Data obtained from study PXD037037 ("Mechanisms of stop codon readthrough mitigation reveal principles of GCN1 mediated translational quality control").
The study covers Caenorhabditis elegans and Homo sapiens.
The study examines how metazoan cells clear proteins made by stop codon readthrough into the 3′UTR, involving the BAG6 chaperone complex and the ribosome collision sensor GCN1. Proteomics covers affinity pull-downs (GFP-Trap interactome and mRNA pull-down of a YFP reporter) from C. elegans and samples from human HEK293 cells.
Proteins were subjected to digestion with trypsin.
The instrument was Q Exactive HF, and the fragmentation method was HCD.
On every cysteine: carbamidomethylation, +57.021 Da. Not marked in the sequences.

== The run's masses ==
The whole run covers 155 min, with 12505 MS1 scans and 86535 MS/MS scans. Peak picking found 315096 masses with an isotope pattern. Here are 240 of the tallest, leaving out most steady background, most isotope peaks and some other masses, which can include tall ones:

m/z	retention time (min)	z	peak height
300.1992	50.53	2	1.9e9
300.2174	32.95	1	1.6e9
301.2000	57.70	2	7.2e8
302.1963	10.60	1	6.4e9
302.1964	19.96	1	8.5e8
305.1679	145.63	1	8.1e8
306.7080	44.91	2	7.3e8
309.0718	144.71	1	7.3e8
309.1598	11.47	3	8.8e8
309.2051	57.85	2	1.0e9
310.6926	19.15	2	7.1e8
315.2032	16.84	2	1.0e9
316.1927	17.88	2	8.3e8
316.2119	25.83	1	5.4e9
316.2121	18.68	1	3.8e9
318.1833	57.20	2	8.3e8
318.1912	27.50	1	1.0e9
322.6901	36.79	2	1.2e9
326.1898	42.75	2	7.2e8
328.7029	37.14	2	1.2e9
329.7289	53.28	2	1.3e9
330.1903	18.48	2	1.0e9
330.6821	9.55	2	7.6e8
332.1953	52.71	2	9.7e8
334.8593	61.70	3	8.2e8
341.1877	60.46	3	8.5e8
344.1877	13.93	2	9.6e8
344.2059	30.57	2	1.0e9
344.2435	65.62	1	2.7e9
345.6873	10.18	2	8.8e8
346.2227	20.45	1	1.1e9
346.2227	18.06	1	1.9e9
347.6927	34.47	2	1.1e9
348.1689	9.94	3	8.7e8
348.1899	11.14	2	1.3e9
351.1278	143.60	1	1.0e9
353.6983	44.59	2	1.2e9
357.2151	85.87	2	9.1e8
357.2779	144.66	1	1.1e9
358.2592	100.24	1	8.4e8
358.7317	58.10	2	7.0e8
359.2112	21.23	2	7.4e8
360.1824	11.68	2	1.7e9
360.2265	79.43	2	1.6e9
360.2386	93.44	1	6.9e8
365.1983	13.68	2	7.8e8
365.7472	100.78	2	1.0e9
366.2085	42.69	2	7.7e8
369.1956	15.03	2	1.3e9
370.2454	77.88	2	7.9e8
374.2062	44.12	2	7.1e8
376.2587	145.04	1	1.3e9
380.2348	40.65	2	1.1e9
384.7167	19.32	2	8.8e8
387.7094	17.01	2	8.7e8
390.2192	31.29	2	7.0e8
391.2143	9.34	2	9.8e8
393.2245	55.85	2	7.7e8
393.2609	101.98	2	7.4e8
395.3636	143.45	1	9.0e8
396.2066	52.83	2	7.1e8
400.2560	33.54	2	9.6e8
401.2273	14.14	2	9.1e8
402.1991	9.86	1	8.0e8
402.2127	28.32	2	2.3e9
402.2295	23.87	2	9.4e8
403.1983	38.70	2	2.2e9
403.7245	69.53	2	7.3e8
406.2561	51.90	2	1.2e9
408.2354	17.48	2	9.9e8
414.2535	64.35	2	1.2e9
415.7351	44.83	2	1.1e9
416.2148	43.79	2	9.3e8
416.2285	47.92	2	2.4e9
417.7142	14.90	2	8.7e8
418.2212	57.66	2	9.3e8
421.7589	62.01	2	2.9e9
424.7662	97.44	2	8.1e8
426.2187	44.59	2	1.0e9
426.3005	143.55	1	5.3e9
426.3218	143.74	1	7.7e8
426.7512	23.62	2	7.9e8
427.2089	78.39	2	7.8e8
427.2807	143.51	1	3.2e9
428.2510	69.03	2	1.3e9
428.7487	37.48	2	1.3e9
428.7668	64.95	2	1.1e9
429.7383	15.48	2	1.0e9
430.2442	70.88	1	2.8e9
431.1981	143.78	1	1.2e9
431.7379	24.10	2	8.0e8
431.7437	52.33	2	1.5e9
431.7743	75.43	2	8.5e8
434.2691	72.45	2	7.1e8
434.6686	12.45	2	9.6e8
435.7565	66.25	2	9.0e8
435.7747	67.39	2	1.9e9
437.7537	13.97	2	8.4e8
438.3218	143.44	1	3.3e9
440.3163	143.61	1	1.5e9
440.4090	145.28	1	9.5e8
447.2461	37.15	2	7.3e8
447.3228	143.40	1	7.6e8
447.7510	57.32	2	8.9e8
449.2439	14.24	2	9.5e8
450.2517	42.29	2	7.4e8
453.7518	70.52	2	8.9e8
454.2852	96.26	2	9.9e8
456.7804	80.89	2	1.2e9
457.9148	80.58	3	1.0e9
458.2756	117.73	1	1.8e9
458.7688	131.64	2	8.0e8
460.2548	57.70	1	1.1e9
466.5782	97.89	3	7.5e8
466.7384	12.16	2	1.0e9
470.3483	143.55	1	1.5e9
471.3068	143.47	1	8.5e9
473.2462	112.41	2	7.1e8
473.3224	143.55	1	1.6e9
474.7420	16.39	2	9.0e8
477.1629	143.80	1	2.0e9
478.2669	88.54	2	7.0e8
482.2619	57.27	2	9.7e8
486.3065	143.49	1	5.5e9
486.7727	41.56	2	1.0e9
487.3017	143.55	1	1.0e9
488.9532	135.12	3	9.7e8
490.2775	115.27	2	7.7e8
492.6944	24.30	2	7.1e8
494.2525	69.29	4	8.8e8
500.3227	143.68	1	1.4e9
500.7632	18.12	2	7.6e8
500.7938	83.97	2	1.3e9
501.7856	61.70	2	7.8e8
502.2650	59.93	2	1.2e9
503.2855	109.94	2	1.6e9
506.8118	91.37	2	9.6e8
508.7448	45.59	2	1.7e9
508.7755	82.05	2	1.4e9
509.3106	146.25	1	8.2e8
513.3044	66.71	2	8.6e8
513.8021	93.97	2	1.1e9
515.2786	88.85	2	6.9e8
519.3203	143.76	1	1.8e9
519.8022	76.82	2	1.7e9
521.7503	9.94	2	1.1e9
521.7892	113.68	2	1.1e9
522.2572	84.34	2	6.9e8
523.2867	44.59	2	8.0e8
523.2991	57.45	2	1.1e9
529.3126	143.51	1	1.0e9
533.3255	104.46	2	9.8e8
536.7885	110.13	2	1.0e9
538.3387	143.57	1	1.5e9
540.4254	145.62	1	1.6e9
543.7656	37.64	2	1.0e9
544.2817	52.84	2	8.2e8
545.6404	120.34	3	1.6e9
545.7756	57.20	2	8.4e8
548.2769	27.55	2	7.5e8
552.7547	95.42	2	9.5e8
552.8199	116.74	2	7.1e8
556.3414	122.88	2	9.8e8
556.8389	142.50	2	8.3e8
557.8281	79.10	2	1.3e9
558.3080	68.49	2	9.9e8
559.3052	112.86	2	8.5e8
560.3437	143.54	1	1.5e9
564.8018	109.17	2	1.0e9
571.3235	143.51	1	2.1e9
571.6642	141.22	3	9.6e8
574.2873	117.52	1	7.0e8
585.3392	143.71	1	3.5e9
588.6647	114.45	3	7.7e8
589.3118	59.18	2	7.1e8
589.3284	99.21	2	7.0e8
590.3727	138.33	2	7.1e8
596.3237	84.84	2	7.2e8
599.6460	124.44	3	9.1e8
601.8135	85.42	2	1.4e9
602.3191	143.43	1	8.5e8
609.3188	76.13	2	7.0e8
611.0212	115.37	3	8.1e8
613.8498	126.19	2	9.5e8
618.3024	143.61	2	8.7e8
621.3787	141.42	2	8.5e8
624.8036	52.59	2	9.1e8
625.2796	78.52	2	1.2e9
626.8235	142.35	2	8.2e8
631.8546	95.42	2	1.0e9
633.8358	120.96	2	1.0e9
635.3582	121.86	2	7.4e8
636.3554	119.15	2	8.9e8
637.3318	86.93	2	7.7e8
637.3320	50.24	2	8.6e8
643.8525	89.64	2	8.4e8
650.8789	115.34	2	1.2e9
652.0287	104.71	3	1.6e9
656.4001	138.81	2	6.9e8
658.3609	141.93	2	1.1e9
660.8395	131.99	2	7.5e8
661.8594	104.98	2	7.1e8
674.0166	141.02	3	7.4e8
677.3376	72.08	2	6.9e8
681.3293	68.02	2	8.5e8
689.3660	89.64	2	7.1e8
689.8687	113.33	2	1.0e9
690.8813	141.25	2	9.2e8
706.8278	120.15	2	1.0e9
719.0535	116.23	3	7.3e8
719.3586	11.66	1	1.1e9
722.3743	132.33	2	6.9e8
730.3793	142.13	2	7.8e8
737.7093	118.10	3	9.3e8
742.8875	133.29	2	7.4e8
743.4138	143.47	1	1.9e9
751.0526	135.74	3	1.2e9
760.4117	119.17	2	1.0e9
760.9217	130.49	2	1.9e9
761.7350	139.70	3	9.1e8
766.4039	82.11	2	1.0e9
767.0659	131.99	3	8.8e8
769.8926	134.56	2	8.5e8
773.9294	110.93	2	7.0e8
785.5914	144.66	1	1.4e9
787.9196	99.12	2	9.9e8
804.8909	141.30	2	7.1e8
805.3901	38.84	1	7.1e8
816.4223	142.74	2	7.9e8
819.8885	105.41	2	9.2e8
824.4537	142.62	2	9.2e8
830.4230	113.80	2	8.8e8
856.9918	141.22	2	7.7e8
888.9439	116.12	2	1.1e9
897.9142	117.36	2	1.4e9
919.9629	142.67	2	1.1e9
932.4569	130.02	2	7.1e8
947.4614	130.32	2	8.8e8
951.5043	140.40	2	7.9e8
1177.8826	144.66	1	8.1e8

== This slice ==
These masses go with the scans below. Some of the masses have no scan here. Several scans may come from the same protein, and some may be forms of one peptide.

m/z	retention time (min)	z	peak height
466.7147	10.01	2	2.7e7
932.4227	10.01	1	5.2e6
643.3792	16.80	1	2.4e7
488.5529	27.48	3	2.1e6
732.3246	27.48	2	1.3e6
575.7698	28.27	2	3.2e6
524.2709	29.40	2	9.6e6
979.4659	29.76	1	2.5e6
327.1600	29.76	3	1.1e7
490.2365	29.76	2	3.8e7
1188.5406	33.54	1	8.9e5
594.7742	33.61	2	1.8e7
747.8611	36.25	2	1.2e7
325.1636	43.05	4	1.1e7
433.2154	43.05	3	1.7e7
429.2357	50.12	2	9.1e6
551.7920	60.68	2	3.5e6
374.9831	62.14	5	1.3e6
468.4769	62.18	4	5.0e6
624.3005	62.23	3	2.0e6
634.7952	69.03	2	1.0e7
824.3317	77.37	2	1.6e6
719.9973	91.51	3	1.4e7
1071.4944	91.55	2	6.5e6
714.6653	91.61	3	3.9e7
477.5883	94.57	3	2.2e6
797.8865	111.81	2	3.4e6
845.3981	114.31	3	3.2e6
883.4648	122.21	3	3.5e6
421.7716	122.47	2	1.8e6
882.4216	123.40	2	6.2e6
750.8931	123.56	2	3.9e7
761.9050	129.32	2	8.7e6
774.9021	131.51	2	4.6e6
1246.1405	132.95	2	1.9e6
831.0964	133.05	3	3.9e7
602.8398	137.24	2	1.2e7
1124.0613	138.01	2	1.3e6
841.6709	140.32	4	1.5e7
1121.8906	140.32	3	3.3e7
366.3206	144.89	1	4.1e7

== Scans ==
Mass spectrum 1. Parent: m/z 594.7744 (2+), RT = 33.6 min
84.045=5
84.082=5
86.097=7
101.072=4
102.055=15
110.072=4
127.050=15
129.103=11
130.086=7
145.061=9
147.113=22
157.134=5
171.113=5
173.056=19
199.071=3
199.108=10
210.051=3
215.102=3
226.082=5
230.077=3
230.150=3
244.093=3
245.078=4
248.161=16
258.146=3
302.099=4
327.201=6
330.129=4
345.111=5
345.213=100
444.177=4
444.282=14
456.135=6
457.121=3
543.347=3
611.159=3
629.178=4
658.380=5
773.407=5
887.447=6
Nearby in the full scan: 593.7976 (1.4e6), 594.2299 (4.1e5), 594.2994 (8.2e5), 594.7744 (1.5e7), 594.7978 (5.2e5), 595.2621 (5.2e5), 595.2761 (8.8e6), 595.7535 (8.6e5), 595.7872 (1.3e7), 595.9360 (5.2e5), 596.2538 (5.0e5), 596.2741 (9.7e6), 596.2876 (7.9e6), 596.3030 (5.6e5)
Assignment: GDENDDVVPTK [99%]
Protein: Prothymosin alpha (CELE_T24B8.3, Q22719)
Peak assignments: y1 +K 147.113; y2 +T 248.161; y3 +P 345.213; y4 +V 444.282; y5 +V 543.347; y6 +D 658.380; y7 +D 773.407; y8 +N 887.447; b2 +GD 173.056; b3 +E 302.099; y1-H2O 129.103; y1-NH3 130.086; y2-H2O 230.150; y3-H2O 327.201; a2 145.061; int PT-CO 171.113; int PT 199.108; int DV 215.102; int EN-H2O 226.082; int ND 230.077; int EN 244.093; int DE 245.078; int DDV 330.129; imm(E-H2O) 84.045; imm(K-NH3) 84.082; imm(E) 102.055

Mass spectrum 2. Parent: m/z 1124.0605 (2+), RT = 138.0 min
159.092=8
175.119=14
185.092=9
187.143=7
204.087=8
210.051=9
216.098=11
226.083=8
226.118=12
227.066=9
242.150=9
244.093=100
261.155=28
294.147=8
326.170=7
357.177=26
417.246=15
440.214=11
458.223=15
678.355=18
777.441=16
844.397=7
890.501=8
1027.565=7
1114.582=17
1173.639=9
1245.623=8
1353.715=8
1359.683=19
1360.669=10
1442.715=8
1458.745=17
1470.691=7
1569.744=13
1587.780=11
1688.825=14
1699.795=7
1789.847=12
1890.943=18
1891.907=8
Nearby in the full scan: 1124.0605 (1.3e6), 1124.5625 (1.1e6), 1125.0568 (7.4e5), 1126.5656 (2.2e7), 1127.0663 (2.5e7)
Assignment: DQITTTEVNMSHIVNFGVNK [99%]
Protein: Probable prefoldin subunit 3 (pfd-3, O18054)
Peak assignments: y2 +NK 261.155; y4 +GV 417.246; y6 +NF 678.355; y7 +V 777.441; y8 +I 890.501; y9 +H 1027.565; y10 +S 1114.582; y11 +M 1245.623; y12 +N 1359.683; y13 +V 1458.745; y14 +E 1587.780; y15 +T 1688.825; y17 +TT 1890.943; b2 +DQ 244.093; b3 +I 357.177; b4 +T 458.223; b13 1470.691; b14 +V 1569.744; b2-H2O 226.083; b2-NH3 227.066; b4-H2O 440.214; a2 216.098; int QI 242.150

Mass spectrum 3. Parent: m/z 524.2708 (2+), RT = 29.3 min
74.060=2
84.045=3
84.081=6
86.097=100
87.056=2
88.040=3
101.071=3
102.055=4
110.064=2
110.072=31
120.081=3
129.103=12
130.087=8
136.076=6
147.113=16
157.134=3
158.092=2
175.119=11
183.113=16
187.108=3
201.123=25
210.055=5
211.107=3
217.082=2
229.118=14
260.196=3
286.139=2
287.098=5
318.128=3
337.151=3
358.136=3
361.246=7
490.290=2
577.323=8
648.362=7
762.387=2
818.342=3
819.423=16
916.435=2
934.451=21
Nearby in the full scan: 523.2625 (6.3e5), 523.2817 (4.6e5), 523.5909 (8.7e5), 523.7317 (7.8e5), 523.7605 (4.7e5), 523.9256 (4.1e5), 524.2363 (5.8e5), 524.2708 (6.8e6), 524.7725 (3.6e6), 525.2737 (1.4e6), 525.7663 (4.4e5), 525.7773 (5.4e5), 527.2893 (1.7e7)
Assignment: IN[Deamidated]GNASETIK [99%]
Protein: RRM domain-containing protein (sqd-1, Q4W5P0)
Peak assignments: y1 +K 147.113; y2 +I 260.196; y3 +T 361.246; y4 +E 490.290; y5 +S 577.323; y6 +A 648.362; y7 +N 762.387; y8 +G 819.423; y9 +N[Deamidated] 934.451; b2 +IN[Deamidated] 229.118; b3 +G 286.139; y1-H2O 129.103; y1-NH3 130.087; y9-H2O 916.435; b2-H2O 211.107; a2 201.123; int SE 217.082; int N[Deamidated]GN 287.098; int SET 318.128; int N[Deamidated]GNA 358.136; imm(T) 74.060; imm(E-H2O) 84.045; imm(K-NH3) 84.081; imm(L/I) 86.097; imm(N) 87.056; imm(E) 102.055

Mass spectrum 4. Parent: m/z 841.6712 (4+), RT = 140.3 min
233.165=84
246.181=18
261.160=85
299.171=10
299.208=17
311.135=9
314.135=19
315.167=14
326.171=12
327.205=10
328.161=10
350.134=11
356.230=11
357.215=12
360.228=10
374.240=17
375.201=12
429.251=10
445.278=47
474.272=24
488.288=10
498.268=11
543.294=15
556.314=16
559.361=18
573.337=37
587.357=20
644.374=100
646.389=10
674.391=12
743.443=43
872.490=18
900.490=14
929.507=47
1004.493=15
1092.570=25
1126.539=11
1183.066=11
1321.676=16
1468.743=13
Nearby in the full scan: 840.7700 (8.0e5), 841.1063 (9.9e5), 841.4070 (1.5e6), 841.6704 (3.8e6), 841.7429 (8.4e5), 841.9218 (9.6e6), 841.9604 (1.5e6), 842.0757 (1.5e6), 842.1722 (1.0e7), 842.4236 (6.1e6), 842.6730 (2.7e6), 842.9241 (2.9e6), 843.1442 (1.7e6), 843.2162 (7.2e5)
Assignment: IFVGGISPEVNNEDLSSHFTQYGEVAQAQVK [99%]
Protein: RRM domain-containing protein (sqd-1, Q4W5P0)
Peak assignments: y2 +VK 246.181; y3 +Q 374.240; y4 +A 445.278; y5 +Q 573.337; y6 +A 644.374; y7 +V 743.443; y8 +E 872.490; y9 +G 929.507; y10 +Y 1092.570; y12 +TQ 1321.676; y13 +F 1468.743; y18++ 1004.493; y21++ +NNE 1183.066; b2 +IF 261.160; b3 +V 360.228; b5 +GG 474.272; b6 +I 587.357; b7 +S 674.391; b9 +PE 900.490; y3-H2O 356.230; y3-NH3 357.215; y5-NH3 556.314; a2 233.165; a6 559.361; a7 646.389; int VAQ 299.171; int SPE 314.135; int GGIS 315.167; int PEV 326.171; int VGGI 327.205; int VNN 328.161; int YGE 350.134

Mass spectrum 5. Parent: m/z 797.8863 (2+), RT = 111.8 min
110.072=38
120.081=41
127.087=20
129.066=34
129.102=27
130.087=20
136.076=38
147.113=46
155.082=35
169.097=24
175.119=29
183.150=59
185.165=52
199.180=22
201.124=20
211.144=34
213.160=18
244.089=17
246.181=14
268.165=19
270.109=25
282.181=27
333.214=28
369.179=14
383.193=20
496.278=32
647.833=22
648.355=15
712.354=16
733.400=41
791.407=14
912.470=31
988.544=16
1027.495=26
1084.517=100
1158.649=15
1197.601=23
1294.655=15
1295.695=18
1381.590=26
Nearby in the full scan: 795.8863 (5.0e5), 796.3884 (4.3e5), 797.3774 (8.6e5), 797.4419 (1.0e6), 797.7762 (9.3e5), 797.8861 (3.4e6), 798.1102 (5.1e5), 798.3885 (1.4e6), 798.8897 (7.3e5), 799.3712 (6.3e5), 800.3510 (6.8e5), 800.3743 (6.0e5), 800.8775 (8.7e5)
Assignment: GADGPLGDLSSEYSVK [99%]
Protein: Mitochondrial Ribosomal Protein, Small (mrps-22, Q9U3Q0)
Peak assignments: y1 +K 147.113; y2 +V 246.181; y3 +S 333.214; y4 +Y 496.278; y6 +SE 712.354; y8 +LS 912.470; y9 +D 1027.495; y10 +G 1084.517; y11 +L 1197.601; y12 +P 1294.655; y12++ 647.833; b2 +GA 129.066; y1-H2O 129.102; y1-NH3 130.087; int GP-CO 127.087; int GP 155.082; int PL-CO 183.150; int LS 201.124; int PL 211.144; int GPL 268.165; int DGP 270.109; int DGPL 383.193; imm(Y) 136.076

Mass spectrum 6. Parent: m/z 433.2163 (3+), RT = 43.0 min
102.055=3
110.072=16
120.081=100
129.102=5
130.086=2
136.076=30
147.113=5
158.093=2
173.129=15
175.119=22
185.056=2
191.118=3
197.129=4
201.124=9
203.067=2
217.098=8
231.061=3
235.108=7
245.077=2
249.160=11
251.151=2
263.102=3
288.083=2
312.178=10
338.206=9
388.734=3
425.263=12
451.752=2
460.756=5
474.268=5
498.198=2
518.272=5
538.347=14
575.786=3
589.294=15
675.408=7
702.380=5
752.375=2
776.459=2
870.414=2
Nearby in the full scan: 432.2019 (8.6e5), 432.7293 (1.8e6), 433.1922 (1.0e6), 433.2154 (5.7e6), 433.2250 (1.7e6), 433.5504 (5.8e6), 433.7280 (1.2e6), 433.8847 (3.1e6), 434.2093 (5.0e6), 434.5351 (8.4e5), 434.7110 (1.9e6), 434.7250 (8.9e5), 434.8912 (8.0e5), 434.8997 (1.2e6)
Assignment: FDDGSTHLIHR [99%]
Protein: Nicotinic receptor-associated protein 1 (nra-1, Q9XUB9)
Peak assignments: y1 +R 175.119; y2 +H 312.178; y3 +I 425.263; y4 +L 538.347; y5 +H 675.408; y5++ 338.206; y6 +T 776.459; y6++ 388.734; y8++ +GS 460.756; y9++ +D 518.272; y10++ +D 575.786; b2 +FD 263.102; y1-NH3 158.093; y8-H2O++ 451.752; a2 235.108; int DD-CO 203.067; int DD 231.061; int HL 251.151; int DDG 288.083; imm(H) 110.072; imm(F) 120.081

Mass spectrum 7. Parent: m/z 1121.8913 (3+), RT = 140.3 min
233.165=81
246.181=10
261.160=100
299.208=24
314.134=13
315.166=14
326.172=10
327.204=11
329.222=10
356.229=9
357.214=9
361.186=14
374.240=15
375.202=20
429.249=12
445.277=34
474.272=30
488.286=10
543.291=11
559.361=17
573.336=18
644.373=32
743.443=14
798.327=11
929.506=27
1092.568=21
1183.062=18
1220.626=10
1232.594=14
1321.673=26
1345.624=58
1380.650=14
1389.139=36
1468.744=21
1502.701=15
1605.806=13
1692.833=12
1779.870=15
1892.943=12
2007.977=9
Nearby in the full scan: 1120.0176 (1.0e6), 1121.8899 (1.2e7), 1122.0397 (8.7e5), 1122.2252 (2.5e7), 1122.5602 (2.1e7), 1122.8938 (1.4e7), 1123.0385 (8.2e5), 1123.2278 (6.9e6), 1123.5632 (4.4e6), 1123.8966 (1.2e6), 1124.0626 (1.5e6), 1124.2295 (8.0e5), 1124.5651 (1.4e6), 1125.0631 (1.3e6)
The same neutral mass as scan 4, at another charge and at about the same time. Shared peaks include scan 4's y5, y6, y7, y9, y10, y12, y13 and y21++.
Assignment: IFVGGISPEVNNEDLSSHFTQYGEVAQAQVK [99%]
Protein: RRM domain-containing protein (sqd-1, Q4W5P0)
Peak assignments: y2 +VK 246.181; y3 +Q 374.240; y4 +A 445.277; y5 +Q 573.336; y6 +A 644.373; y7 +V 743.443; y9 +GE 929.506; y10 +Y 1092.568; y11 +Q 1220.626; y12 +T 1321.673; y13 +F 1468.744; y14 +H 1605.806; y15 +S 1692.833; y16 +S 1779.870; y17 +L 1892.943; y18 +D 2007.977; y21++ +NNE 1183.062; y22++ +V 1232.594; b2 +IF 261.160; b5 +VGG 474.272; y3-H2O 356.229; y3-NH3 357.214; y25-NH3++ 1380.650; a2 233.165; int SPE 314.134; int GGIS 315.166; int PEV 326.172; int VGGI 327.204; int FVGG 361.186

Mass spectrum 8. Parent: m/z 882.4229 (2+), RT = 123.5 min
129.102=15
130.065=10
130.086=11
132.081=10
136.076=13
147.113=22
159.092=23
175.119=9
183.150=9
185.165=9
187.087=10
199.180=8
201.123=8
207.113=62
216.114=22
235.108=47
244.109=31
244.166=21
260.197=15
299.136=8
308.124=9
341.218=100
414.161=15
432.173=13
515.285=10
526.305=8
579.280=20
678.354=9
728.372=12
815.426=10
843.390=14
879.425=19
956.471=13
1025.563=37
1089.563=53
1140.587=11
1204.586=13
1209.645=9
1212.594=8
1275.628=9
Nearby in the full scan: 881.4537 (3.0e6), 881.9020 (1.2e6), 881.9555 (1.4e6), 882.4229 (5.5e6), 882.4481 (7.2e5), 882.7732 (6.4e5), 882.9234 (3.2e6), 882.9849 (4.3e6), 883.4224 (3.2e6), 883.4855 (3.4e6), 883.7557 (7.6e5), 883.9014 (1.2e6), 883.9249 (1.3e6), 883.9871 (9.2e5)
Assignment: GWSGTADPLSNVGM[Oxidation]DLK [99%]
Protein: NADH dehydrogenase [ubiquinone] iron-sulfur protein 4, mitochondrial (lpd-5, Q9N4L8)
Peak assignments: y1 +K 147.113; y2 +L 260.197; y5 +GM[Oxidation]D 579.280; y6 +V 678.354; y8 +SN 879.425; y10 +PL 1089.563; y11 +D 1204.586; y12 +A 1275.628; b2 +GW 244.109; y1-H2O 129.102; y1-NH3 130.086; y5-CH4SO 515.285; y8-CH4SO 815.426; y10-CH4SO 1025.563; y11-CH4SO 1140.587; a2 216.114; imm(W) 159.092

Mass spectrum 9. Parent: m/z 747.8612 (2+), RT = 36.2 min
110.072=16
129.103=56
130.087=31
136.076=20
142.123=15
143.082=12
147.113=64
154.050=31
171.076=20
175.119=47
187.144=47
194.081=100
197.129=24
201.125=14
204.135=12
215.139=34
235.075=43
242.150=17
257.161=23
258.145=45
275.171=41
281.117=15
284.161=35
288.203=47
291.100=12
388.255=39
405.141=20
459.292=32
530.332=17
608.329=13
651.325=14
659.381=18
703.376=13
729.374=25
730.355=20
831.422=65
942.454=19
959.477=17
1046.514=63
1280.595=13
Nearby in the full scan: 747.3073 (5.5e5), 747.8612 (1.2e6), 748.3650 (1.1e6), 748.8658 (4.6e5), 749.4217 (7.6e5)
Assignment: LTSM[Oxidation]SQGDEAALQK [99%]
Protein: Mitochondrial import inner membrane translocase subunit Tim10 (tin-10, Q9Y0V6)
Peak assignments: y1 +K 147.113; y2 +Q 275.171; y3 +L 388.255; y4 +A 459.292; y5 +A 530.332; y6 +E 659.381; y8 +GD 831.422; y9 +Q 959.477; y10 +S 1046.514; y12 +SM[Oxidation] 1280.595; b2 +LT 215.139; y1-H2O 129.103; y1-NH3 130.087; y2-H2O 257.161; y2-NH3 258.145; y9-NH3 942.454; b2-H2O 197.129; b3-H2O 284.161; a2 187.144; int AA 143.082; int SM[Oxidation] 235.075; int LQ 242.150

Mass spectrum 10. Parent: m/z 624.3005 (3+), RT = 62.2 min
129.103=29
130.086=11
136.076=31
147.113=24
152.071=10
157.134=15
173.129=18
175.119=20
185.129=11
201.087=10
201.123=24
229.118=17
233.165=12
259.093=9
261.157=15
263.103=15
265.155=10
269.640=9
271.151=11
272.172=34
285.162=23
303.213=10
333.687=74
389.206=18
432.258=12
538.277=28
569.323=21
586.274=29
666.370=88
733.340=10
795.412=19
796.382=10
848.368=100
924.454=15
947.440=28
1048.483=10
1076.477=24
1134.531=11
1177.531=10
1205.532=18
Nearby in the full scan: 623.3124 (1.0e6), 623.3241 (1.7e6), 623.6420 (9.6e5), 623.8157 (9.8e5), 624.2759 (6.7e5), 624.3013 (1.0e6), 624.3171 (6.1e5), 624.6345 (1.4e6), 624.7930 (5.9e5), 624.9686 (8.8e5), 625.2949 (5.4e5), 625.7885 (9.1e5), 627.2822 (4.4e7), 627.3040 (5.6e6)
Assignment: NRWEFDVEEPHERK [99%]
Protein: NADH dehydrogenase [ubiquinone] iron-sulfur protein 4, mitochondrial (lpd-5, Q9N4L8)
Peak assignments: y1 +K 147.113; y2 +R 303.213; y3 +E 432.258; y4 +H 569.323; y4++ 285.162; y5 +P 666.370; y5++ 333.687; y6 +E 795.412; y7 +E 924.454; b2 +NR 271.151; b3++ +W 229.118; b4 +E 586.274; b5 +F 733.340; b6 +D 848.368; b7 +V 947.440; b8 +E 1076.477; b9 +E 1205.532; y1-H2O 129.103; y1-NH3 130.086; y6-H2O++ 389.206; a8 1048.483; a9 1177.531; int EE 259.093; int FD 263.103

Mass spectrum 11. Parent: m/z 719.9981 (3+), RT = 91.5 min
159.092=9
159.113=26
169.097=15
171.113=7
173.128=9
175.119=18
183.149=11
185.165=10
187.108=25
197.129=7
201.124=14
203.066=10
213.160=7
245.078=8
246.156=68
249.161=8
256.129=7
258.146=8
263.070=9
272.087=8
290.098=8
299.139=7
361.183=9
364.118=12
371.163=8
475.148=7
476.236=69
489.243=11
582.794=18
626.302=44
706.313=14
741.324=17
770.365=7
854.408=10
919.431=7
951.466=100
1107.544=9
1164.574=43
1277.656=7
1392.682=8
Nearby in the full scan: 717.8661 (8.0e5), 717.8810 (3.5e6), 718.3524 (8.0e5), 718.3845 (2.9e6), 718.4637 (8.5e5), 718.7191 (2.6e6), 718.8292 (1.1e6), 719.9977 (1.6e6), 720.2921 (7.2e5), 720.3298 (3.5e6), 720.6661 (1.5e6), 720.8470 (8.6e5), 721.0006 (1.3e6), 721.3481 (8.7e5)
Assignment: VSSDETM[Oxidation]DIGGVPLDHQDAR [99%]
Protein: NADH dehydrogenase [ubiquinone] iron-sulfur protein 4, mitochondrial (lpd-5, Q9N4L8)
Peak assignments: y1 +R 175.119; y2 +A 246.156; y3 +D 361.183; y4 +Q 489.243; y5 +H 626.302; y6 +D 741.324; y6++ 371.163; y7 +L 854.408; y8 +P 951.466; y8++ 476.236; y10 +GV 1107.544; y11 +G 1164.574; y11++ 582.794; y12 +I 1277.656; y13 +D 1392.682; y14++ +M[Oxidation] 770.365; b2 +VS 187.108; b2-H2O 169.097; b3-H2O 256.129; a2 159.113; int IG 171.113; int VP 197.129; int SD 203.066; int DE 245.078; int M[Oxidation]D 263.070; int SSD-H2O 272.087; int SSD 290.098; int TM[Oxidation]D 364.118; int PLDHQD 706.313

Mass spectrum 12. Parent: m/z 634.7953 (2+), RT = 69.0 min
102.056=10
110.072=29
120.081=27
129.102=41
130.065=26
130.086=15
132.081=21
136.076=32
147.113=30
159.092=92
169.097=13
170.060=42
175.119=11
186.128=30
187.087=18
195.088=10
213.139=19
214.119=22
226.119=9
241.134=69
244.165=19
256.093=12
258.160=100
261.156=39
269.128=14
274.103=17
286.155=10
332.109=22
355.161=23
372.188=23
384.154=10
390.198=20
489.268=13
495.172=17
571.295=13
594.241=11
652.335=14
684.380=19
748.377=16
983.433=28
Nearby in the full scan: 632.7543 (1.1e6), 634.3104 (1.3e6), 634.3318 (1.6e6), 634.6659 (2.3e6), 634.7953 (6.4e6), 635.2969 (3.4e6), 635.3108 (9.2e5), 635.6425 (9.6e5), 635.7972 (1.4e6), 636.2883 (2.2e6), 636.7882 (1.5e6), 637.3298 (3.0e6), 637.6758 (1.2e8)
Assignment: WVDTDYVENK [99%]
Protein: Large ribosomal subunit protein mL38 (mrpl-38, Q9BL86)
Peak assignments: y1 +K 147.113; y2 +N 261.156; y3 +E 390.198; y4 +V 489.268; y5 +Y 652.335; y8 +DTD 983.433; b2 +WV 286.155; y1-H2O 129.102; y1-NH3 130.086; y3-H2O 372.188; a2 258.160; int DTD 332.109; int DTDY 495.172; imm(E) 102.056; imm(Y) 136.076; imm(W) 159.092

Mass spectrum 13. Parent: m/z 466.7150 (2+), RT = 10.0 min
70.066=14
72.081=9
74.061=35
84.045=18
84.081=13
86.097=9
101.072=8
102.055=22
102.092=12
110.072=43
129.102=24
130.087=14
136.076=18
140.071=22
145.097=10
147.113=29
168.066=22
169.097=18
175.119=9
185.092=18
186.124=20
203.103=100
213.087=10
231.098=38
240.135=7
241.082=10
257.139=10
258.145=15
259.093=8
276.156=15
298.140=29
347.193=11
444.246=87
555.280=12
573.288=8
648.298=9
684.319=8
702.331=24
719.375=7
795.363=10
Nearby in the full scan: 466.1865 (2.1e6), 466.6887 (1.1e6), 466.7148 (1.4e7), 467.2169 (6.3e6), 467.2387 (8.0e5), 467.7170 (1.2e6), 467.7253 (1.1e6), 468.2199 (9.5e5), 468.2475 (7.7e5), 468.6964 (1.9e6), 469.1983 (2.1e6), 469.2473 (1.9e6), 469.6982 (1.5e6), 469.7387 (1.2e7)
Assignment: TEEEPAEK [99%]
Protein: Prothymosin alpha (CELE_T24B8.3, Q22719)
Peak assignments: y1 +K 147.113; y2 +E 276.156; y3 +A 347.193; y4 +P 444.246; y5 +E 573.288; y6 +E 702.331; b2 +TE 231.098; y1-H2O 129.102; y1-NH3 130.087; y2-H2O 258.145; y5-H2O 555.280; y6-H2O 684.319; b2-H2O 213.087; a1 74.061; a2 203.103; int PA 169.097; int EE-H2O 241.082; int EE 259.093; int EPA 298.140; imm(P) 70.066; imm(E-H2O) 84.045; imm(K-NH3) 84.081; imm(E) 102.055

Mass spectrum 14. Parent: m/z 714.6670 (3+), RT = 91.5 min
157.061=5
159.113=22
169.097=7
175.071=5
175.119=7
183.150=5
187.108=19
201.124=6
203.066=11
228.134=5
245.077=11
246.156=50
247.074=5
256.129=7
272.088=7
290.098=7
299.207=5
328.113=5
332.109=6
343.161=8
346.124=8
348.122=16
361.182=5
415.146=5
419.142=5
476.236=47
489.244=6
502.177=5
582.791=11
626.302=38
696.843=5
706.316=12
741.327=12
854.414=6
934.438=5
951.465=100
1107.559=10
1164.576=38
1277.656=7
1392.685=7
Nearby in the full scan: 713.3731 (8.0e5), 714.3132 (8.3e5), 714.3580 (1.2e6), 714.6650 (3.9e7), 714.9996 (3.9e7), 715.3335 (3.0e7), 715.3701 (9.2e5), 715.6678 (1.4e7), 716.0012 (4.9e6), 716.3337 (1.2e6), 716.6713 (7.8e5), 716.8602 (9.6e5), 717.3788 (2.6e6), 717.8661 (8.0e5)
Relative to scan 11, the neutral mass is about 15.99 Da lighter. The peaks in common include that scan's y7, y8, y8++, y10, y11, y11++, y12 and y13.
Assignment: VSSDETMDIGGVPLDHQDAR [99%]
Protein: NADH dehydrogenase [ubiquinone] iron-sulfur protein 4, mitochondrial (lpd-5, Q9N4L8)
Peak assignments: y1 +R 175.119; y2 +A 246.156; y3 +D 361.182; y4 +Q 489.244; y5 +H 626.302; y6 +D 741.327; y7 +L 854.414; y8 +P 951.465; y8++ 476.236; y10 +GV 1107.559; y11 +G 1164.576; y11++ 582.791; y12 +I 1277.656; y13 +D 1392.685; y13++ 696.843; b2 +VS 187.108; y8-NH3 934.438; b2-H2O 169.097; b3-H2O 256.129; a2 159.113; int SS-H2O 157.061; int SS 175.071; int SD 203.066; int IGG 228.134; int DE 245.077; int MD 247.074; int SSD-H2O 272.088; int SSD 290.098; int DET-H2O 328.113; int SDE 332.109; int DIGG 343.161; int DET 346.124; int TMD 348.122; int SSDE 419.142; int PLDHQD 706.316

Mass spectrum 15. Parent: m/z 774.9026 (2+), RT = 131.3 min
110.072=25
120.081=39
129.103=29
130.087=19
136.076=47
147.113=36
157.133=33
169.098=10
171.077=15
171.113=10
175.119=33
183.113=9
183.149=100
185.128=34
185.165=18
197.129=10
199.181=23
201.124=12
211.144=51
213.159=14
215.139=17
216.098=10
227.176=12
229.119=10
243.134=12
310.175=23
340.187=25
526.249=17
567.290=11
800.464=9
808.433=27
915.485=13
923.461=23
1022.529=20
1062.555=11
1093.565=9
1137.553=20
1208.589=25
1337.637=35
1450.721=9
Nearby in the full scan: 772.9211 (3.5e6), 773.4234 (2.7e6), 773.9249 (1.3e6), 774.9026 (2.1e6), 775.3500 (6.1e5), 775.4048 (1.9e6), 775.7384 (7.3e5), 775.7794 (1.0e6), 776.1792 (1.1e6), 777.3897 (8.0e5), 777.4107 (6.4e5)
Assignment: LASTNFDYTLLYK [99%]
Protein: UBC core domain-containing protein (ubc-6, Q18931)
Peak assignments: y1 +K 147.113; y2 +Y 310.175; y6 800.464; y7 +D 915.485; y8 +F 1062.555; b2 +LA 185.128; y1-H2O 129.103; y1-NH3 130.087; a2 157.133; imm(F) 120.081; imm(Y) 136.076

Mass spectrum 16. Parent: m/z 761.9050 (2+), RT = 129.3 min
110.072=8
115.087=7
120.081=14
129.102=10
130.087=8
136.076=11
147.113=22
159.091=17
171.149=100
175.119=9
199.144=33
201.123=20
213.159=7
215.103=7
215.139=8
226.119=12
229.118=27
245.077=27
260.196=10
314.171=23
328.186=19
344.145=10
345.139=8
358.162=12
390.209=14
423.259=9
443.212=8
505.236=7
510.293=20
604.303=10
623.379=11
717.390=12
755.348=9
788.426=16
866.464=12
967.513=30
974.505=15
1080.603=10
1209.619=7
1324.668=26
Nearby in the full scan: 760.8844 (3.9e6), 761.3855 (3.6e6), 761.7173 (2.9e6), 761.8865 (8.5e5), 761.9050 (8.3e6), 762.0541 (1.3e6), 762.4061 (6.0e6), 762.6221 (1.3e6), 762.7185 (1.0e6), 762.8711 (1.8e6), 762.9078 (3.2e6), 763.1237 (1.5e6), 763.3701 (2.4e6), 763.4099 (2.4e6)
Assignment: VVDELTNELSYIK [99%]
Protein: Probable prefoldin subunit 3 (pfd-3, O18054)
Peak assignments: y1 +K 147.113; y2 +I 260.196; y3 +Y 423.259; y4 +S 510.293; y5 +L 623.379; y7 +NE 866.464; y8 +T 967.513; y9 +L 1080.603; y10 +E 1209.619; y11 +D 1324.668; b2 +VV 199.144; b3 +D 314.171; b4 +E 443.212; y1-H2O 129.102; y1-NH3 130.087; a2 171.149; int LS 201.123; int VD 215.103; int LT 215.139; int DE 245.077; int VDE 344.145; int TNE 345.139; int DEL 358.162; imm(Y) 136.076
Apparently also in the isolation window: VFHQENPQASAVWAIVDSQR/3 at m/z 761.38, with y1 175.119; y3 390.209; y4 505.236; y5 604.303; y6 717.390; b6 755.348; y7 788.426; y8 974.505

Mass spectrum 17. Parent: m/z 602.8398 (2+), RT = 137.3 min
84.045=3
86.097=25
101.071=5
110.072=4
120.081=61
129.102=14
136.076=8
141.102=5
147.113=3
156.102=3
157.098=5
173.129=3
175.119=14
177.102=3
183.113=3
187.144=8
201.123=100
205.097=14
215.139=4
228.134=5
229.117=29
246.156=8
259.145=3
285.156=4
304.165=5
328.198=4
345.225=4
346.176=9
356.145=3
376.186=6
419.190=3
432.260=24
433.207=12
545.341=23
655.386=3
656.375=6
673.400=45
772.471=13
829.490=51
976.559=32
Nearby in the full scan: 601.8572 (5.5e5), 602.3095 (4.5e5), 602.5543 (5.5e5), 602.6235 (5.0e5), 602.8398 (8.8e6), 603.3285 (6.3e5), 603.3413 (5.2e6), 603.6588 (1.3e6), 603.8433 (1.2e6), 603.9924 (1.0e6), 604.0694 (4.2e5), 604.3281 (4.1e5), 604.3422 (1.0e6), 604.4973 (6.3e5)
Assignment: DIFGVQISVAR [99%]
Protein: Peptidase M16 N-terminal domain-containing protein (ucr-2.3, Q9TZ33)
Peak assignments: y1 +R 175.119; y2 +A 246.156; y3 +V 345.225; y4 +S 432.260; y5 +I 545.341; y6 +Q 673.400; y7 +V 772.471; y8 +G 829.490; y9 +F 976.559; b2 +DI 229.117; b3 +F 376.186; b4 +G 433.207; y3-NH3 328.198; y6-H2O 655.386; y6-NH3 656.375; a2 201.123; int GV-CO 129.102; int GV 157.098; int FG-CO 177.102; int FG 205.097; int VQ 228.134; int GVQ 285.156; int FGV 304.165; imm(Q-NH3) 84.045; imm(L/I) 86.097; imm(Q) 101.071; imm(F) 120.081

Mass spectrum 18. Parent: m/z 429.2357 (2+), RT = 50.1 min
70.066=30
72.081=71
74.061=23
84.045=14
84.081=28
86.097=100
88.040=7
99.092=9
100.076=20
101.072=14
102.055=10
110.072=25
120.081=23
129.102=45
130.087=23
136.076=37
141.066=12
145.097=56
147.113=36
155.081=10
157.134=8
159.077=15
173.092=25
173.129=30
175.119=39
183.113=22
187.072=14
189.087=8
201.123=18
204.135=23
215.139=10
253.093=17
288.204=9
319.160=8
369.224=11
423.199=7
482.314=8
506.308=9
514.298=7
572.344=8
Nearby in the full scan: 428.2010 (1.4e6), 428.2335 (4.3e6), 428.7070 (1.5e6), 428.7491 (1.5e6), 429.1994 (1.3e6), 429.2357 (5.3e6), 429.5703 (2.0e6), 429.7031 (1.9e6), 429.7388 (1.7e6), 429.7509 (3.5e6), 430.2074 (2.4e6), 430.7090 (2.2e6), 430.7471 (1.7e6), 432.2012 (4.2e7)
Assignment: HDVAFIR [98%]
Protein: FERM domain-containing protein 8 (frm-10, O02254)
Peak assignments: y1 +R 175.119; y2 +I 288.204; y4 +AF 506.308; b2 +HD 253.093; b4 +VA 423.199; imm(V) 72.081; imm(L/I) 86.097; imm(D) 88.040; imm(H) 110.072; imm(F) 120.081

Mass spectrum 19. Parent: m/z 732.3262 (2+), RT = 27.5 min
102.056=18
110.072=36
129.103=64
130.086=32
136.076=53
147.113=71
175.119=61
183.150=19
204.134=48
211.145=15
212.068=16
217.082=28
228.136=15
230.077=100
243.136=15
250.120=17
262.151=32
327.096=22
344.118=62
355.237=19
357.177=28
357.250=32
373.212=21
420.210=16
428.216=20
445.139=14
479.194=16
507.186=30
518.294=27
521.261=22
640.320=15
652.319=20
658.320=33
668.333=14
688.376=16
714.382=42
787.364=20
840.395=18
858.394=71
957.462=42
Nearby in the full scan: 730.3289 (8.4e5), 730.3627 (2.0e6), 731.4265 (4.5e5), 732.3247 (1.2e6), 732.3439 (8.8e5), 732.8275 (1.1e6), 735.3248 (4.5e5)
Assignment: DNNYVAEHTTDGK [99%]
Protein: C-type lectin domain-containing protein (clec-209, G5EBG4)
Peak assignments: y1 +K 147.113; y2 +G 204.134; y4 +TD 420.210; y5 +T 521.261; y6 +H 658.320; y7 +E 787.364; y8 +A 858.394; y9 +V 957.462; b2 +DN 230.077; b3 +N 344.118; b4 +Y 507.186; y1-H2O 129.103; y1-NH3 130.086; y8-H2O 840.395; b2-H2O 212.068; b3-NH3 327.096; int TD 217.082; imm(E) 102.056; imm(H) 110.072; imm(Y) 136.076

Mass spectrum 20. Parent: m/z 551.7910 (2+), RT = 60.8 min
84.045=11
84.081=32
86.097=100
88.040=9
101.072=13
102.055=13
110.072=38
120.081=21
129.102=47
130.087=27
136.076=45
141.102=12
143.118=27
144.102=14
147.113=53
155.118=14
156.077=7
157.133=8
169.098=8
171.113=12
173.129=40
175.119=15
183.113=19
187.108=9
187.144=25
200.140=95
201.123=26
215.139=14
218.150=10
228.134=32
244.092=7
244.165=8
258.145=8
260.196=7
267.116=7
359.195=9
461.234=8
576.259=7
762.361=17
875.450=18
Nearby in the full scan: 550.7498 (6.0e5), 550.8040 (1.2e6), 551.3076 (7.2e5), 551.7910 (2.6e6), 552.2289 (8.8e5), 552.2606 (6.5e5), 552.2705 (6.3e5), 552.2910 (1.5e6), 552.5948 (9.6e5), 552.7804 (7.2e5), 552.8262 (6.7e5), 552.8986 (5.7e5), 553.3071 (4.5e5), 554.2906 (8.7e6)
Assignment: NILSVDNEAK [99%]
Protein: RanBP2-type domain-containing protein (npp-7, P91457)
Peak assignments: y1 +K 147.113; y2 +A 218.150; y4 +NE 461.234; y5 +D 576.259; y7 +SV 762.361; y8 +L 875.450; b2 +NI 228.134; y1-H2O 129.102; y1-NH3 130.087; y2-NH3 201.123; a2 200.140; int SV-H2O 169.098; int SV 187.108; int NE 244.092; imm(E-H2O) 84.045; imm(K-NH3) 84.081; imm(L/I) 86.097; imm(D) 88.040; imm(E) 102.055

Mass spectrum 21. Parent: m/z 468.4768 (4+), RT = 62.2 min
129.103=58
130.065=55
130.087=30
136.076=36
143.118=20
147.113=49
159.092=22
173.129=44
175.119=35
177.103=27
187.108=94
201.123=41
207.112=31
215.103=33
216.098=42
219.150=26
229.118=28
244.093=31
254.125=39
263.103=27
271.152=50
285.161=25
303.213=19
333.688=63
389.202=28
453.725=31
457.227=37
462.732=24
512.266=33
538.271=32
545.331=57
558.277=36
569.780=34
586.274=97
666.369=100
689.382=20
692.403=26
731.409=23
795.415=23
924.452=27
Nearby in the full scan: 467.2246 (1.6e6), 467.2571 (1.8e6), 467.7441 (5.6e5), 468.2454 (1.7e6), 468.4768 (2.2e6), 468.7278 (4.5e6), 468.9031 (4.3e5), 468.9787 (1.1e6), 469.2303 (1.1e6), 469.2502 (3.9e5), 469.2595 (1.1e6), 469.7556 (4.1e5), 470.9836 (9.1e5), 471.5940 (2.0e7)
The same neutral mass as scan 10, at another charge and at about the same time. Shared peaks include that scan's b4, y1, y2, y4++, y5, y5++, y6 and y7.
Assignment: NRWEFDVEEPHERK [99%]
Protein: NADH dehydrogenase [ubiquinone] iron-sulfur protein 4, mitochondrial (lpd-5, Q9N4L8)
Peak assignments: y1 +K 147.113; y2 +R 303.213; y4++ +HE 285.161; y5 +P 666.369; y5++ 333.688; y6 +E 795.415; y7 +E 924.452; y7++ 462.732; y8++ +V 512.266; y9++ +D 569.780; b2 +NR 271.152; b3 +W 457.227; b3++ 229.118; b4 +E 586.274; y1-H2O 129.103; y1-NH3 130.087; y6-H2O++ 389.202; y7-H2O++ 453.725; b2-NH3 254.125; a4 558.277; int DV-CO 187.108; int DV 215.103; int FD 263.103; imm(W) 159.092

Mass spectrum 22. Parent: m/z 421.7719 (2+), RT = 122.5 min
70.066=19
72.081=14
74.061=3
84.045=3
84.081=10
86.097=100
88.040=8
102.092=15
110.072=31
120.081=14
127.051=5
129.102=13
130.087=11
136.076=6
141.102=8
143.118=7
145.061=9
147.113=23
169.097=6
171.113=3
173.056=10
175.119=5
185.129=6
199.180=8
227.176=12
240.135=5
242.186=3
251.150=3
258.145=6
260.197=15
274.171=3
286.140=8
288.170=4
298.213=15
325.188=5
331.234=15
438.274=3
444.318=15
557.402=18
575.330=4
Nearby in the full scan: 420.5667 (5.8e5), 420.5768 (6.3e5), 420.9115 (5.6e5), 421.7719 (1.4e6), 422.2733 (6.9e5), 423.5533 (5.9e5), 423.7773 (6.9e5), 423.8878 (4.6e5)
Assignment: DGLLLALK [99%]
Protein: RRM domain-containing protein (CELE_H05C05.1, H2L0A8)
Peak assignments: y1 +K 147.113; y2 +L 260.197; y3 +A 331.234; y4 +L 444.318; y5 +L 557.402; b2 +DG 173.056; b3 +L 286.140; y1-H2O 129.102; y1-NH3 130.087; y2-H2O 242.186; a1 88.040; a2 145.061; a3 258.145; int GL-CO 143.118; int GL 171.113; int LA 185.129; int LL-CO 199.180; int LL 227.176; int LLA 298.213; imm(K-NH3) 84.081; imm(L/I) 86.097

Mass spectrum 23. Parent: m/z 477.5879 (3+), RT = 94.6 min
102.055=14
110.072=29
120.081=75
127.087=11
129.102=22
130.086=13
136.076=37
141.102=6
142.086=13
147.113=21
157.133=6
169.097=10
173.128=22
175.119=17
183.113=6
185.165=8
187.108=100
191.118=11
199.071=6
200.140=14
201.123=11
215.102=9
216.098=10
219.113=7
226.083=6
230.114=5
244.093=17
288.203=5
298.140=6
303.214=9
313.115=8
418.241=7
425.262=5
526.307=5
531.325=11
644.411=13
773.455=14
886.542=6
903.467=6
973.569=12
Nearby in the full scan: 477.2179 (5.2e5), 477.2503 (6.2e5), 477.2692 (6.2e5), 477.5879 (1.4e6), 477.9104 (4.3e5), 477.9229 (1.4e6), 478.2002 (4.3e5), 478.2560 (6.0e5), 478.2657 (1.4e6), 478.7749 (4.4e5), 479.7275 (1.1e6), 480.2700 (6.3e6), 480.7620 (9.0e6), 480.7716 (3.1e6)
Assignment: DVNESLELLDRK [99%]
Protein: NADP-dependent oxidoreductase domain-containing protein (C01G5.5, Q17568)
Peak assignments: y1 +K 147.113; y2 +R 303.214; y3 +D 418.241; y4 +L 531.325; y5 +L 644.411; y6 +E 773.455; y7 +L 886.542; y8 +S 973.569; b2 +DV 215.102; y1-H2O 129.102; y1-NH3 130.086; a2 187.108; imm(E) 102.055

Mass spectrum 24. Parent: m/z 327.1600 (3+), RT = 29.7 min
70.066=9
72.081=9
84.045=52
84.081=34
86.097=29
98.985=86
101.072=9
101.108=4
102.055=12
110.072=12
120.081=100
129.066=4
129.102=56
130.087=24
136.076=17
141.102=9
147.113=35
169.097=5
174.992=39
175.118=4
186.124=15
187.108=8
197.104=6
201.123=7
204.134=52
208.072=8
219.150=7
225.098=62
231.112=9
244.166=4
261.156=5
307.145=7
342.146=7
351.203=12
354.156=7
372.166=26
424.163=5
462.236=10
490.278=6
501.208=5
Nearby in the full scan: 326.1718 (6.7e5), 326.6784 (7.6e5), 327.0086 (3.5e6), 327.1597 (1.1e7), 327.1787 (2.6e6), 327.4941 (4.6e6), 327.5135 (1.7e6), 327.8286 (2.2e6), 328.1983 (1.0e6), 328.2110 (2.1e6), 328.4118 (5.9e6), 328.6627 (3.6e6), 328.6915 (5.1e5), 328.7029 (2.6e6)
Assignment: SHFEQFGK [99%]
Protein: RRM domain-containing protein (sqd-1, Q4W5P0)
Peak assignments: y1 +K 147.113; y2 +G 204.134; y3 +F 351.203; b2 +SH 225.098; b3 +F 372.166; b4 +E 501.208; y1-H2O 129.102; y1-NH3 130.087; y2-H2O 186.124; y2-NH3 187.108; y4-NH3 462.236; b3-H2O 354.156; a2 197.104; imm(E-H2O) 84.045; imm(K-NH3) 84.081; imm(Q) 101.072; imm(K) 101.108; imm(E) 102.055; imm(H) 110.072; imm(F) 120.081

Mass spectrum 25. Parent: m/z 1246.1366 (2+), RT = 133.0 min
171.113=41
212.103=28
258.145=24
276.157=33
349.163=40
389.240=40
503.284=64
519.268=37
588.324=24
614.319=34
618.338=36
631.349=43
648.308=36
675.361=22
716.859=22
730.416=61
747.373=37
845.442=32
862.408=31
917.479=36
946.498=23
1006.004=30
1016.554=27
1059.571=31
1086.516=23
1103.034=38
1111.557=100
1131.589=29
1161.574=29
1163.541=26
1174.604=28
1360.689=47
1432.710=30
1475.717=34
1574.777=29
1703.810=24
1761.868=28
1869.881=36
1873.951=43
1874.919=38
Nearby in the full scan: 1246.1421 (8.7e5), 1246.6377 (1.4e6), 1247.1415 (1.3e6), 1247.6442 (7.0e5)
Assignment: VAVPNHGLEVDSVDLTDVQNLEK [99%]
Protein: Putative cystathionine gamma-lyase 2 (cth-2, P55216)
Peak assignments: y2 +EK 276.157; y3 +L 389.240; y4 +N 503.284; y5 +Q 631.349; y6 +V 730.416; y7 +D 845.442; y8 +T 946.498; y9 +L 1059.571; y10 +D 1174.604; y12 +SV 1360.689; y13 +D 1475.717; y14 +V 1574.777; y15 +E 1703.810; y17 +GL 1873.951; y18++ +H 1006.004; y20++ +PN 1111.557; b2 +VA 171.113; b6 618.338; b7 +G 675.361; b9 +LE 917.479; b10 +V 1016.554; b11 +D 1131.589; b14 +SVD 1432.710; b14++ 716.859; b17 +LTD 1761.868; y2-H2O 258.145; y5-NH3 614.319; y20-NH3++ 1103.034; int PN 212.103; int PNH 349.163; int PNHGL 519.268; int PNHGLE 648.308

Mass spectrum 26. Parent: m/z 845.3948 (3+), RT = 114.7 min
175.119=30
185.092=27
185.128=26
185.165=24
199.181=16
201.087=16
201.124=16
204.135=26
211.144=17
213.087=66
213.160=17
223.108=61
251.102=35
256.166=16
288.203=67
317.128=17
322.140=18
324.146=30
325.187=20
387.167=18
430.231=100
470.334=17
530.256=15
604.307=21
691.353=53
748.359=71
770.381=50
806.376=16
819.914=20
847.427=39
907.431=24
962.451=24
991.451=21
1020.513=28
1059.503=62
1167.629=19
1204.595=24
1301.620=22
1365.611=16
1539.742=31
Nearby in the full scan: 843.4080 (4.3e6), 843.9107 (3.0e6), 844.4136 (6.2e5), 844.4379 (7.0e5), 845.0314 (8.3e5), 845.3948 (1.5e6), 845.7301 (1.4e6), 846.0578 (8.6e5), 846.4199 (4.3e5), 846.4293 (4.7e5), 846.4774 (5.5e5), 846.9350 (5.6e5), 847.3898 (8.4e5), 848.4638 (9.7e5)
Assignment: SYAEECGVVPDGHIITN[Deamidated]QGSPFR [90%]
Protein: Peptidase M16 N-terminal domain-containing protein (ucr-2.3, Q9TZ33)
Peak assignments: y1 +R 175.119; y6 691.353; y7 +N[Deamidated] 806.376; y8 +T 907.431; y9 +I 1020.513; y14 1539.742; y14++ 770.381; y15++ +V 819.914; b2 +SY 251.102; b3 +A 322.140; a2 223.108; int GVV 256.166; int CGV 317.128

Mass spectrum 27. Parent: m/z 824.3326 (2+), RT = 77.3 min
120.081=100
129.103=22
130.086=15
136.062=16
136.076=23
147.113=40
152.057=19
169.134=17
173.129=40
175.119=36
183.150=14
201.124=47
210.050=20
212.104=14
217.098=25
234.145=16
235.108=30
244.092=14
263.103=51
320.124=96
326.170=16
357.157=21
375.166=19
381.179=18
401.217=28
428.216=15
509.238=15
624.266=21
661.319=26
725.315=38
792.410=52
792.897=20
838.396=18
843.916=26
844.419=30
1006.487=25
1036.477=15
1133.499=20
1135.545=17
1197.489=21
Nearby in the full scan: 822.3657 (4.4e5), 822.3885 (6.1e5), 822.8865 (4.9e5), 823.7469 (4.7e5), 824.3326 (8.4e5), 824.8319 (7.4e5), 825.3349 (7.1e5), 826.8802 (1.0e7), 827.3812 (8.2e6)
Assignment: FDGMDDELTDQM[Oxidation]SK [99%]
Protein: Zinc finger CCCH domain-containing protein 15 homolog (F27D4.4, Q93618)
Peak assignments: y1 +K 147.113; y2 +S 234.145; y3 +M[Oxidation] 381.179; y4 +Q 509.238; y5 +D 624.266; y6 +T 725.315; y7 +L 838.396; y10 +DDE 1197.489; b2 +FD 263.103; b3 +G 320.124; y1-H2O 129.103; y1-NH3 130.086; y6-CH4SO 661.319; y10-CH4SO 1133.499; a2 235.108; int DQ 244.092; imm(F) 120.081

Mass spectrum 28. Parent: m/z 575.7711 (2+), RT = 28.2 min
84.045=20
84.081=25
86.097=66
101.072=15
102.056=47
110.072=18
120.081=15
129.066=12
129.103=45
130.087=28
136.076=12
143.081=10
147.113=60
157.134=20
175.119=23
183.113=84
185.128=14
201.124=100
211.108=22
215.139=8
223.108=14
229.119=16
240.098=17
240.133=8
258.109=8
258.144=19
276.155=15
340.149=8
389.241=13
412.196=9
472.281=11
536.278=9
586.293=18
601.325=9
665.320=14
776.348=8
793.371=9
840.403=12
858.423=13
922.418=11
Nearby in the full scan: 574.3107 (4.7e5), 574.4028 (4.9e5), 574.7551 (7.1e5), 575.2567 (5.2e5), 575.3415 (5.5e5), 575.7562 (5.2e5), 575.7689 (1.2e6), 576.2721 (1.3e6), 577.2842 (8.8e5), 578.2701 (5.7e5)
Assignment: EVEQEM[Oxidation]LEK [99%]
Protein: Large ribosomal subunit protein mL38 (mrpl-38, Q9BL86)
Peak assignments: y1 +K 147.113; y2 +E 276.155; y3 +L 389.241; y4 +M[Oxidation] 536.278; y5 +E 665.320; y6 +Q 793.371; y7 +E 922.418; b2 +EV 229.119; y1-H2O 129.103; y1-NH3 130.087; y2-H2O 258.144; y6-NH3 776.348; y7-CH4SO 858.423; b2-H2O 211.108; b3-H2O 340.149; a1 102.056; a2 201.124; int EQ-H2O 240.098; int EQ 258.109; imm(E-H2O) 84.045; imm(K-NH3) 84.081; imm(L/I) 86.097; imm(Q) 101.072

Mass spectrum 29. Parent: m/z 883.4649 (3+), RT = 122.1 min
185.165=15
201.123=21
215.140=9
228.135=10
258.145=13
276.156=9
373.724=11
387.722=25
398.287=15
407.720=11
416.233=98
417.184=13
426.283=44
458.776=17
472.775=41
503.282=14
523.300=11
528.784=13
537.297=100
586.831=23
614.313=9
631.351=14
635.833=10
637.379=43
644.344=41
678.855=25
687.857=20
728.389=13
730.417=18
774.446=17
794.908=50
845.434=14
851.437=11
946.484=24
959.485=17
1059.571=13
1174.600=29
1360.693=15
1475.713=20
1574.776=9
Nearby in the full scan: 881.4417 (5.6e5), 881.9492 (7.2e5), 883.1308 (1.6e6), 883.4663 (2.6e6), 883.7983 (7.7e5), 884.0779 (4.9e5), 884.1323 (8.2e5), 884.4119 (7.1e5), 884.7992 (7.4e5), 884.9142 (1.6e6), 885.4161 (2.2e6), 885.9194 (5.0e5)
Assignment: RVAVPNHGLEVDSVDLTDVQNLEK as its M+1 isotope [99%]
Protein: Putative cystathionine gamma-lyase 2 (cth-2, P55216)
Peak assignments: y2 +EK 276.156; y4 +NL 503.282; y5 +Q 631.351; y6 +V 730.417; y7 +D 845.434; y8 +T 946.484; y9 +L 1059.571; y10 +D 1174.600; y12 +SV 1360.693; y13 +D 1475.713; y14 +V 1574.776; b4 426.283; b6 +PN 637.379; b7 +H 774.446; b7++ 387.722; b8++ +G 416.233; b9++ +L 472.775; b10++ +E 537.297; b11++ +V 586.831; b12++ +D 644.344; b13++ +S 687.857; b15++ +VD 794.908; b18++ +LTD 959.485; y2-H2O 258.145; y5-NH3 614.313; b8-NH3++ 407.720; b10-NH3++ 528.784; b12-NH3++ 635.833; b13-H2O++ 678.855; b14-H2O++ 728.389; a4 398.287; int LT 215.140; int VQ 228.135

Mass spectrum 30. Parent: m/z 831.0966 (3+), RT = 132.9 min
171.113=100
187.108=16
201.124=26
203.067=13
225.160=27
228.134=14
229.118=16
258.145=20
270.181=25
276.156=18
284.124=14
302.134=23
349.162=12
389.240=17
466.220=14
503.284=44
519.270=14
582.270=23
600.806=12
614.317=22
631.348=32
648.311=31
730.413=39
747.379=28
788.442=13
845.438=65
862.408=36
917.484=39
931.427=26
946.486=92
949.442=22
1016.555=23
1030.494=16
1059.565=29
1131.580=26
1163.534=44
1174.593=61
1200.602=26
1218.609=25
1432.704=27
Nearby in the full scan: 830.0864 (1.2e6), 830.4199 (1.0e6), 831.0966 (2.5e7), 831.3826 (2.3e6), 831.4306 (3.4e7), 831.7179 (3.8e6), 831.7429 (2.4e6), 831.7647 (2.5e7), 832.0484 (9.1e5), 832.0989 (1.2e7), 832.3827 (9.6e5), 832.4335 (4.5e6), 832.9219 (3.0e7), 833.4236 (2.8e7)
Same neutral mass as scan 25, in a different charge state and at about the same time. Shared peaks include that scan's y3, y4, y5, y6, y7, y8, y9 and y10.
Assignment: VAVPNHGLEVDSVDLTDVQNLEK [99%]
Protein: Putative cystathionine gamma-lyase 2 (cth-2, P55216)
Peak assignments: y2 +EK 276.156; y3 +L 389.240; y4 +N 503.284; y5 +Q 631.348; y6 +V 730.413; y7 +D 845.438; y8 +T 946.486; y9 +L 1059.565; y10 +D 1174.593; b2 +VA 171.113; b3 +V 270.181; b8 788.442; b9 +E 917.484; b10 +V 1016.555; b11 +D 1131.580; b12 +S 1218.609; b14 +VD 1432.704; y2-H2O 258.145; y5-NH3 614.317; b12-H2O 1200.602; b12-H2O++ 600.806; int SV 187.108; int EV-CO 201.124; int DS 203.067; int VQ 228.134; int EV 229.118; int VDS-H2O 284.124; int VDS 302.134; int PNH 349.162; int PNHGL 519.270; int PNHGLE 648.311

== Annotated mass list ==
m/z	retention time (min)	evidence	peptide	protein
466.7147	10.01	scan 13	TEEEPAEK	Prothymosin alpha (Q22719)
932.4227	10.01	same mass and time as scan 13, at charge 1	TEEEPAEK	Prothymosin alpha (Q22719)
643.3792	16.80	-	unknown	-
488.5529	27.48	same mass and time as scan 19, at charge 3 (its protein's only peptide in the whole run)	DNNYVAEHTTDGK	clec-209 (rests on one peptide)
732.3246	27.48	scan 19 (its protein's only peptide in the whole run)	DNNYVAEHTTDGK	clec-209 (rests on one peptide)
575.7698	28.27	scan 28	EVEQEM[Oxidation]LEK	mrpl-38
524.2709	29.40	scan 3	IN[Deamidated]GNASETIK	sqd-1
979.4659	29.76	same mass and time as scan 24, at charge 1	SHFEQFGK	sqd-1
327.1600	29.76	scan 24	SHFEQFGK	sqd-1
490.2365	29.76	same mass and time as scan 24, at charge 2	SHFEQFGK	sqd-1
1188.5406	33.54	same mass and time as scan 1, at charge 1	GDENDDVVPTK	Prothymosin alpha (Q22719)
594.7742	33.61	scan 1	GDENDDVVPTK	Prothymosin alpha (Q22719)
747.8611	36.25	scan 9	LTSM[Oxidation]SQGDEAALQK	tin-10
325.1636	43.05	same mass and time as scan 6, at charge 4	FDDGSTHLIHR	nra-1
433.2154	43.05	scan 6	FDDGSTHLIHR	nra-1
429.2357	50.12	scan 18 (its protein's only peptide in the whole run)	HDVAFIR	frm-10 (rests on one peptide)
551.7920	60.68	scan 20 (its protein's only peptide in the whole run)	NILSVDNEAK	npp-7 (rests on one peptide)
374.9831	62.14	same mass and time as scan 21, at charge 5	NRWEFDVEEPHERK	lpd-5
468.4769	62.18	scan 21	NRWEFDVEEPHERK	lpd-5
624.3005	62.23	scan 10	NRWEFDVEEPHERK	lpd-5
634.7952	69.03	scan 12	WVDTDYVENK	mrpl-38
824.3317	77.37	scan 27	FDGMDDELTDQM[Oxidation]SK	F27D4.4
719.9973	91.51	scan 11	VSSDETM[Oxidation]DIGGVPLDHQDAR	lpd-5
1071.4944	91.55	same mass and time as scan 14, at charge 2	VSSDETMDIGGVPLDHQDAR	lpd-5
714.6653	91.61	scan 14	VSSDETMDIGGVPLDHQDAR	lpd-5
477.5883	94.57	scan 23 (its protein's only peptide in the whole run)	DVNESLELLDRK	C01G5.5 (rests on one peptide)
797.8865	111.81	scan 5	GADGPLGDLSSEYSVK	mrps-22
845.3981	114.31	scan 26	SYAEECGVVPDGHIITN[Deamidated]QGSPFR	ucr-2.3
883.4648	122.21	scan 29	RVAVPNHGLEVDSVDLTDVQNLEK as its M+1 isotope	cth-2
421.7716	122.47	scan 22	DGLLLALK	RRM domain-containing protein (H2L0A8)
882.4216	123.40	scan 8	GWSGTADPLSNVGM[Oxidation]DLK	lpd-5
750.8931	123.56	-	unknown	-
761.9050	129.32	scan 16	VVDELTNELSYIK	pfd-3
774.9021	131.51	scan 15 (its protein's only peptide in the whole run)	LASTNFDYTLLYK	ubc-6 (rests on one peptide)
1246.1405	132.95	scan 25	VAVPNHGLEVDSVDLTDVQNLEK	cth-2
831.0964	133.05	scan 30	VAVPNHGLEVDSVDLTDVQNLEK	cth-2
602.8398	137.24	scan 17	DIFGVQISVAR	ucr-2.3
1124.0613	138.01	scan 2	DQITTTEVNMSHIVNFGVNK	pfd-3
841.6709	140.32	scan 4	IFVGGISPEVNNEDLSSHFTQYGEVAQAQVK	sqd-1
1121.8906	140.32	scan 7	IFVGGISPEVNNEDLSSHFTQYGEVAQAQVK	sqd-1
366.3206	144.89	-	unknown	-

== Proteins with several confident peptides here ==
- Scans 1 and 13: 2 peptides of Prothymosin alpha (CELE_T24B8.3, Q22719). These scans cover residues 17-27 and 36-43 of its 105 residues.
- Scans 2 and 16: 2 peptides of Probable prefoldin subunit 3 (pfd-3, O18054). These scans cover residues 141-173 of its 185 residues.
- Scans 3, 4, 7 and 24: 3 peptides of RRM domain-containing protein (sqd-1, Q4W5P0). These scans cover residues 8-17, 31-61 and 128-135 of its 308 residues.
- Scans 8, 10, 11, 14 and 21: 3 peptides of NADH dehydrogenase [ubiquinone] iron-sulfur protein 4, mitochondrial (lpd-5, Q9N4L8). These scans cover residues 55-74, 112-128 and 142-155 of its 176 residues.
- Scans 12 and 28: 2 peptides of Large ribosomal subunit protein mL38 (mrpl-38, Q9BL86). These scans cover residues 355-363 and 378-387 of its 413 residues.
- Scans 17 and 26: 2 peptides of Peptidase M16 N-terminal domain-containing protein (ucr-2.3, Q9TZ33). These scans cover residues 100-110 and 214-236 of its 427 residues.
- Scans 25, 29 and 30: 2 peptides of Putative cystathionine gamma-lyase 2 (cth-2, P55216). These scans cover residues 112-135 of its 392 residues.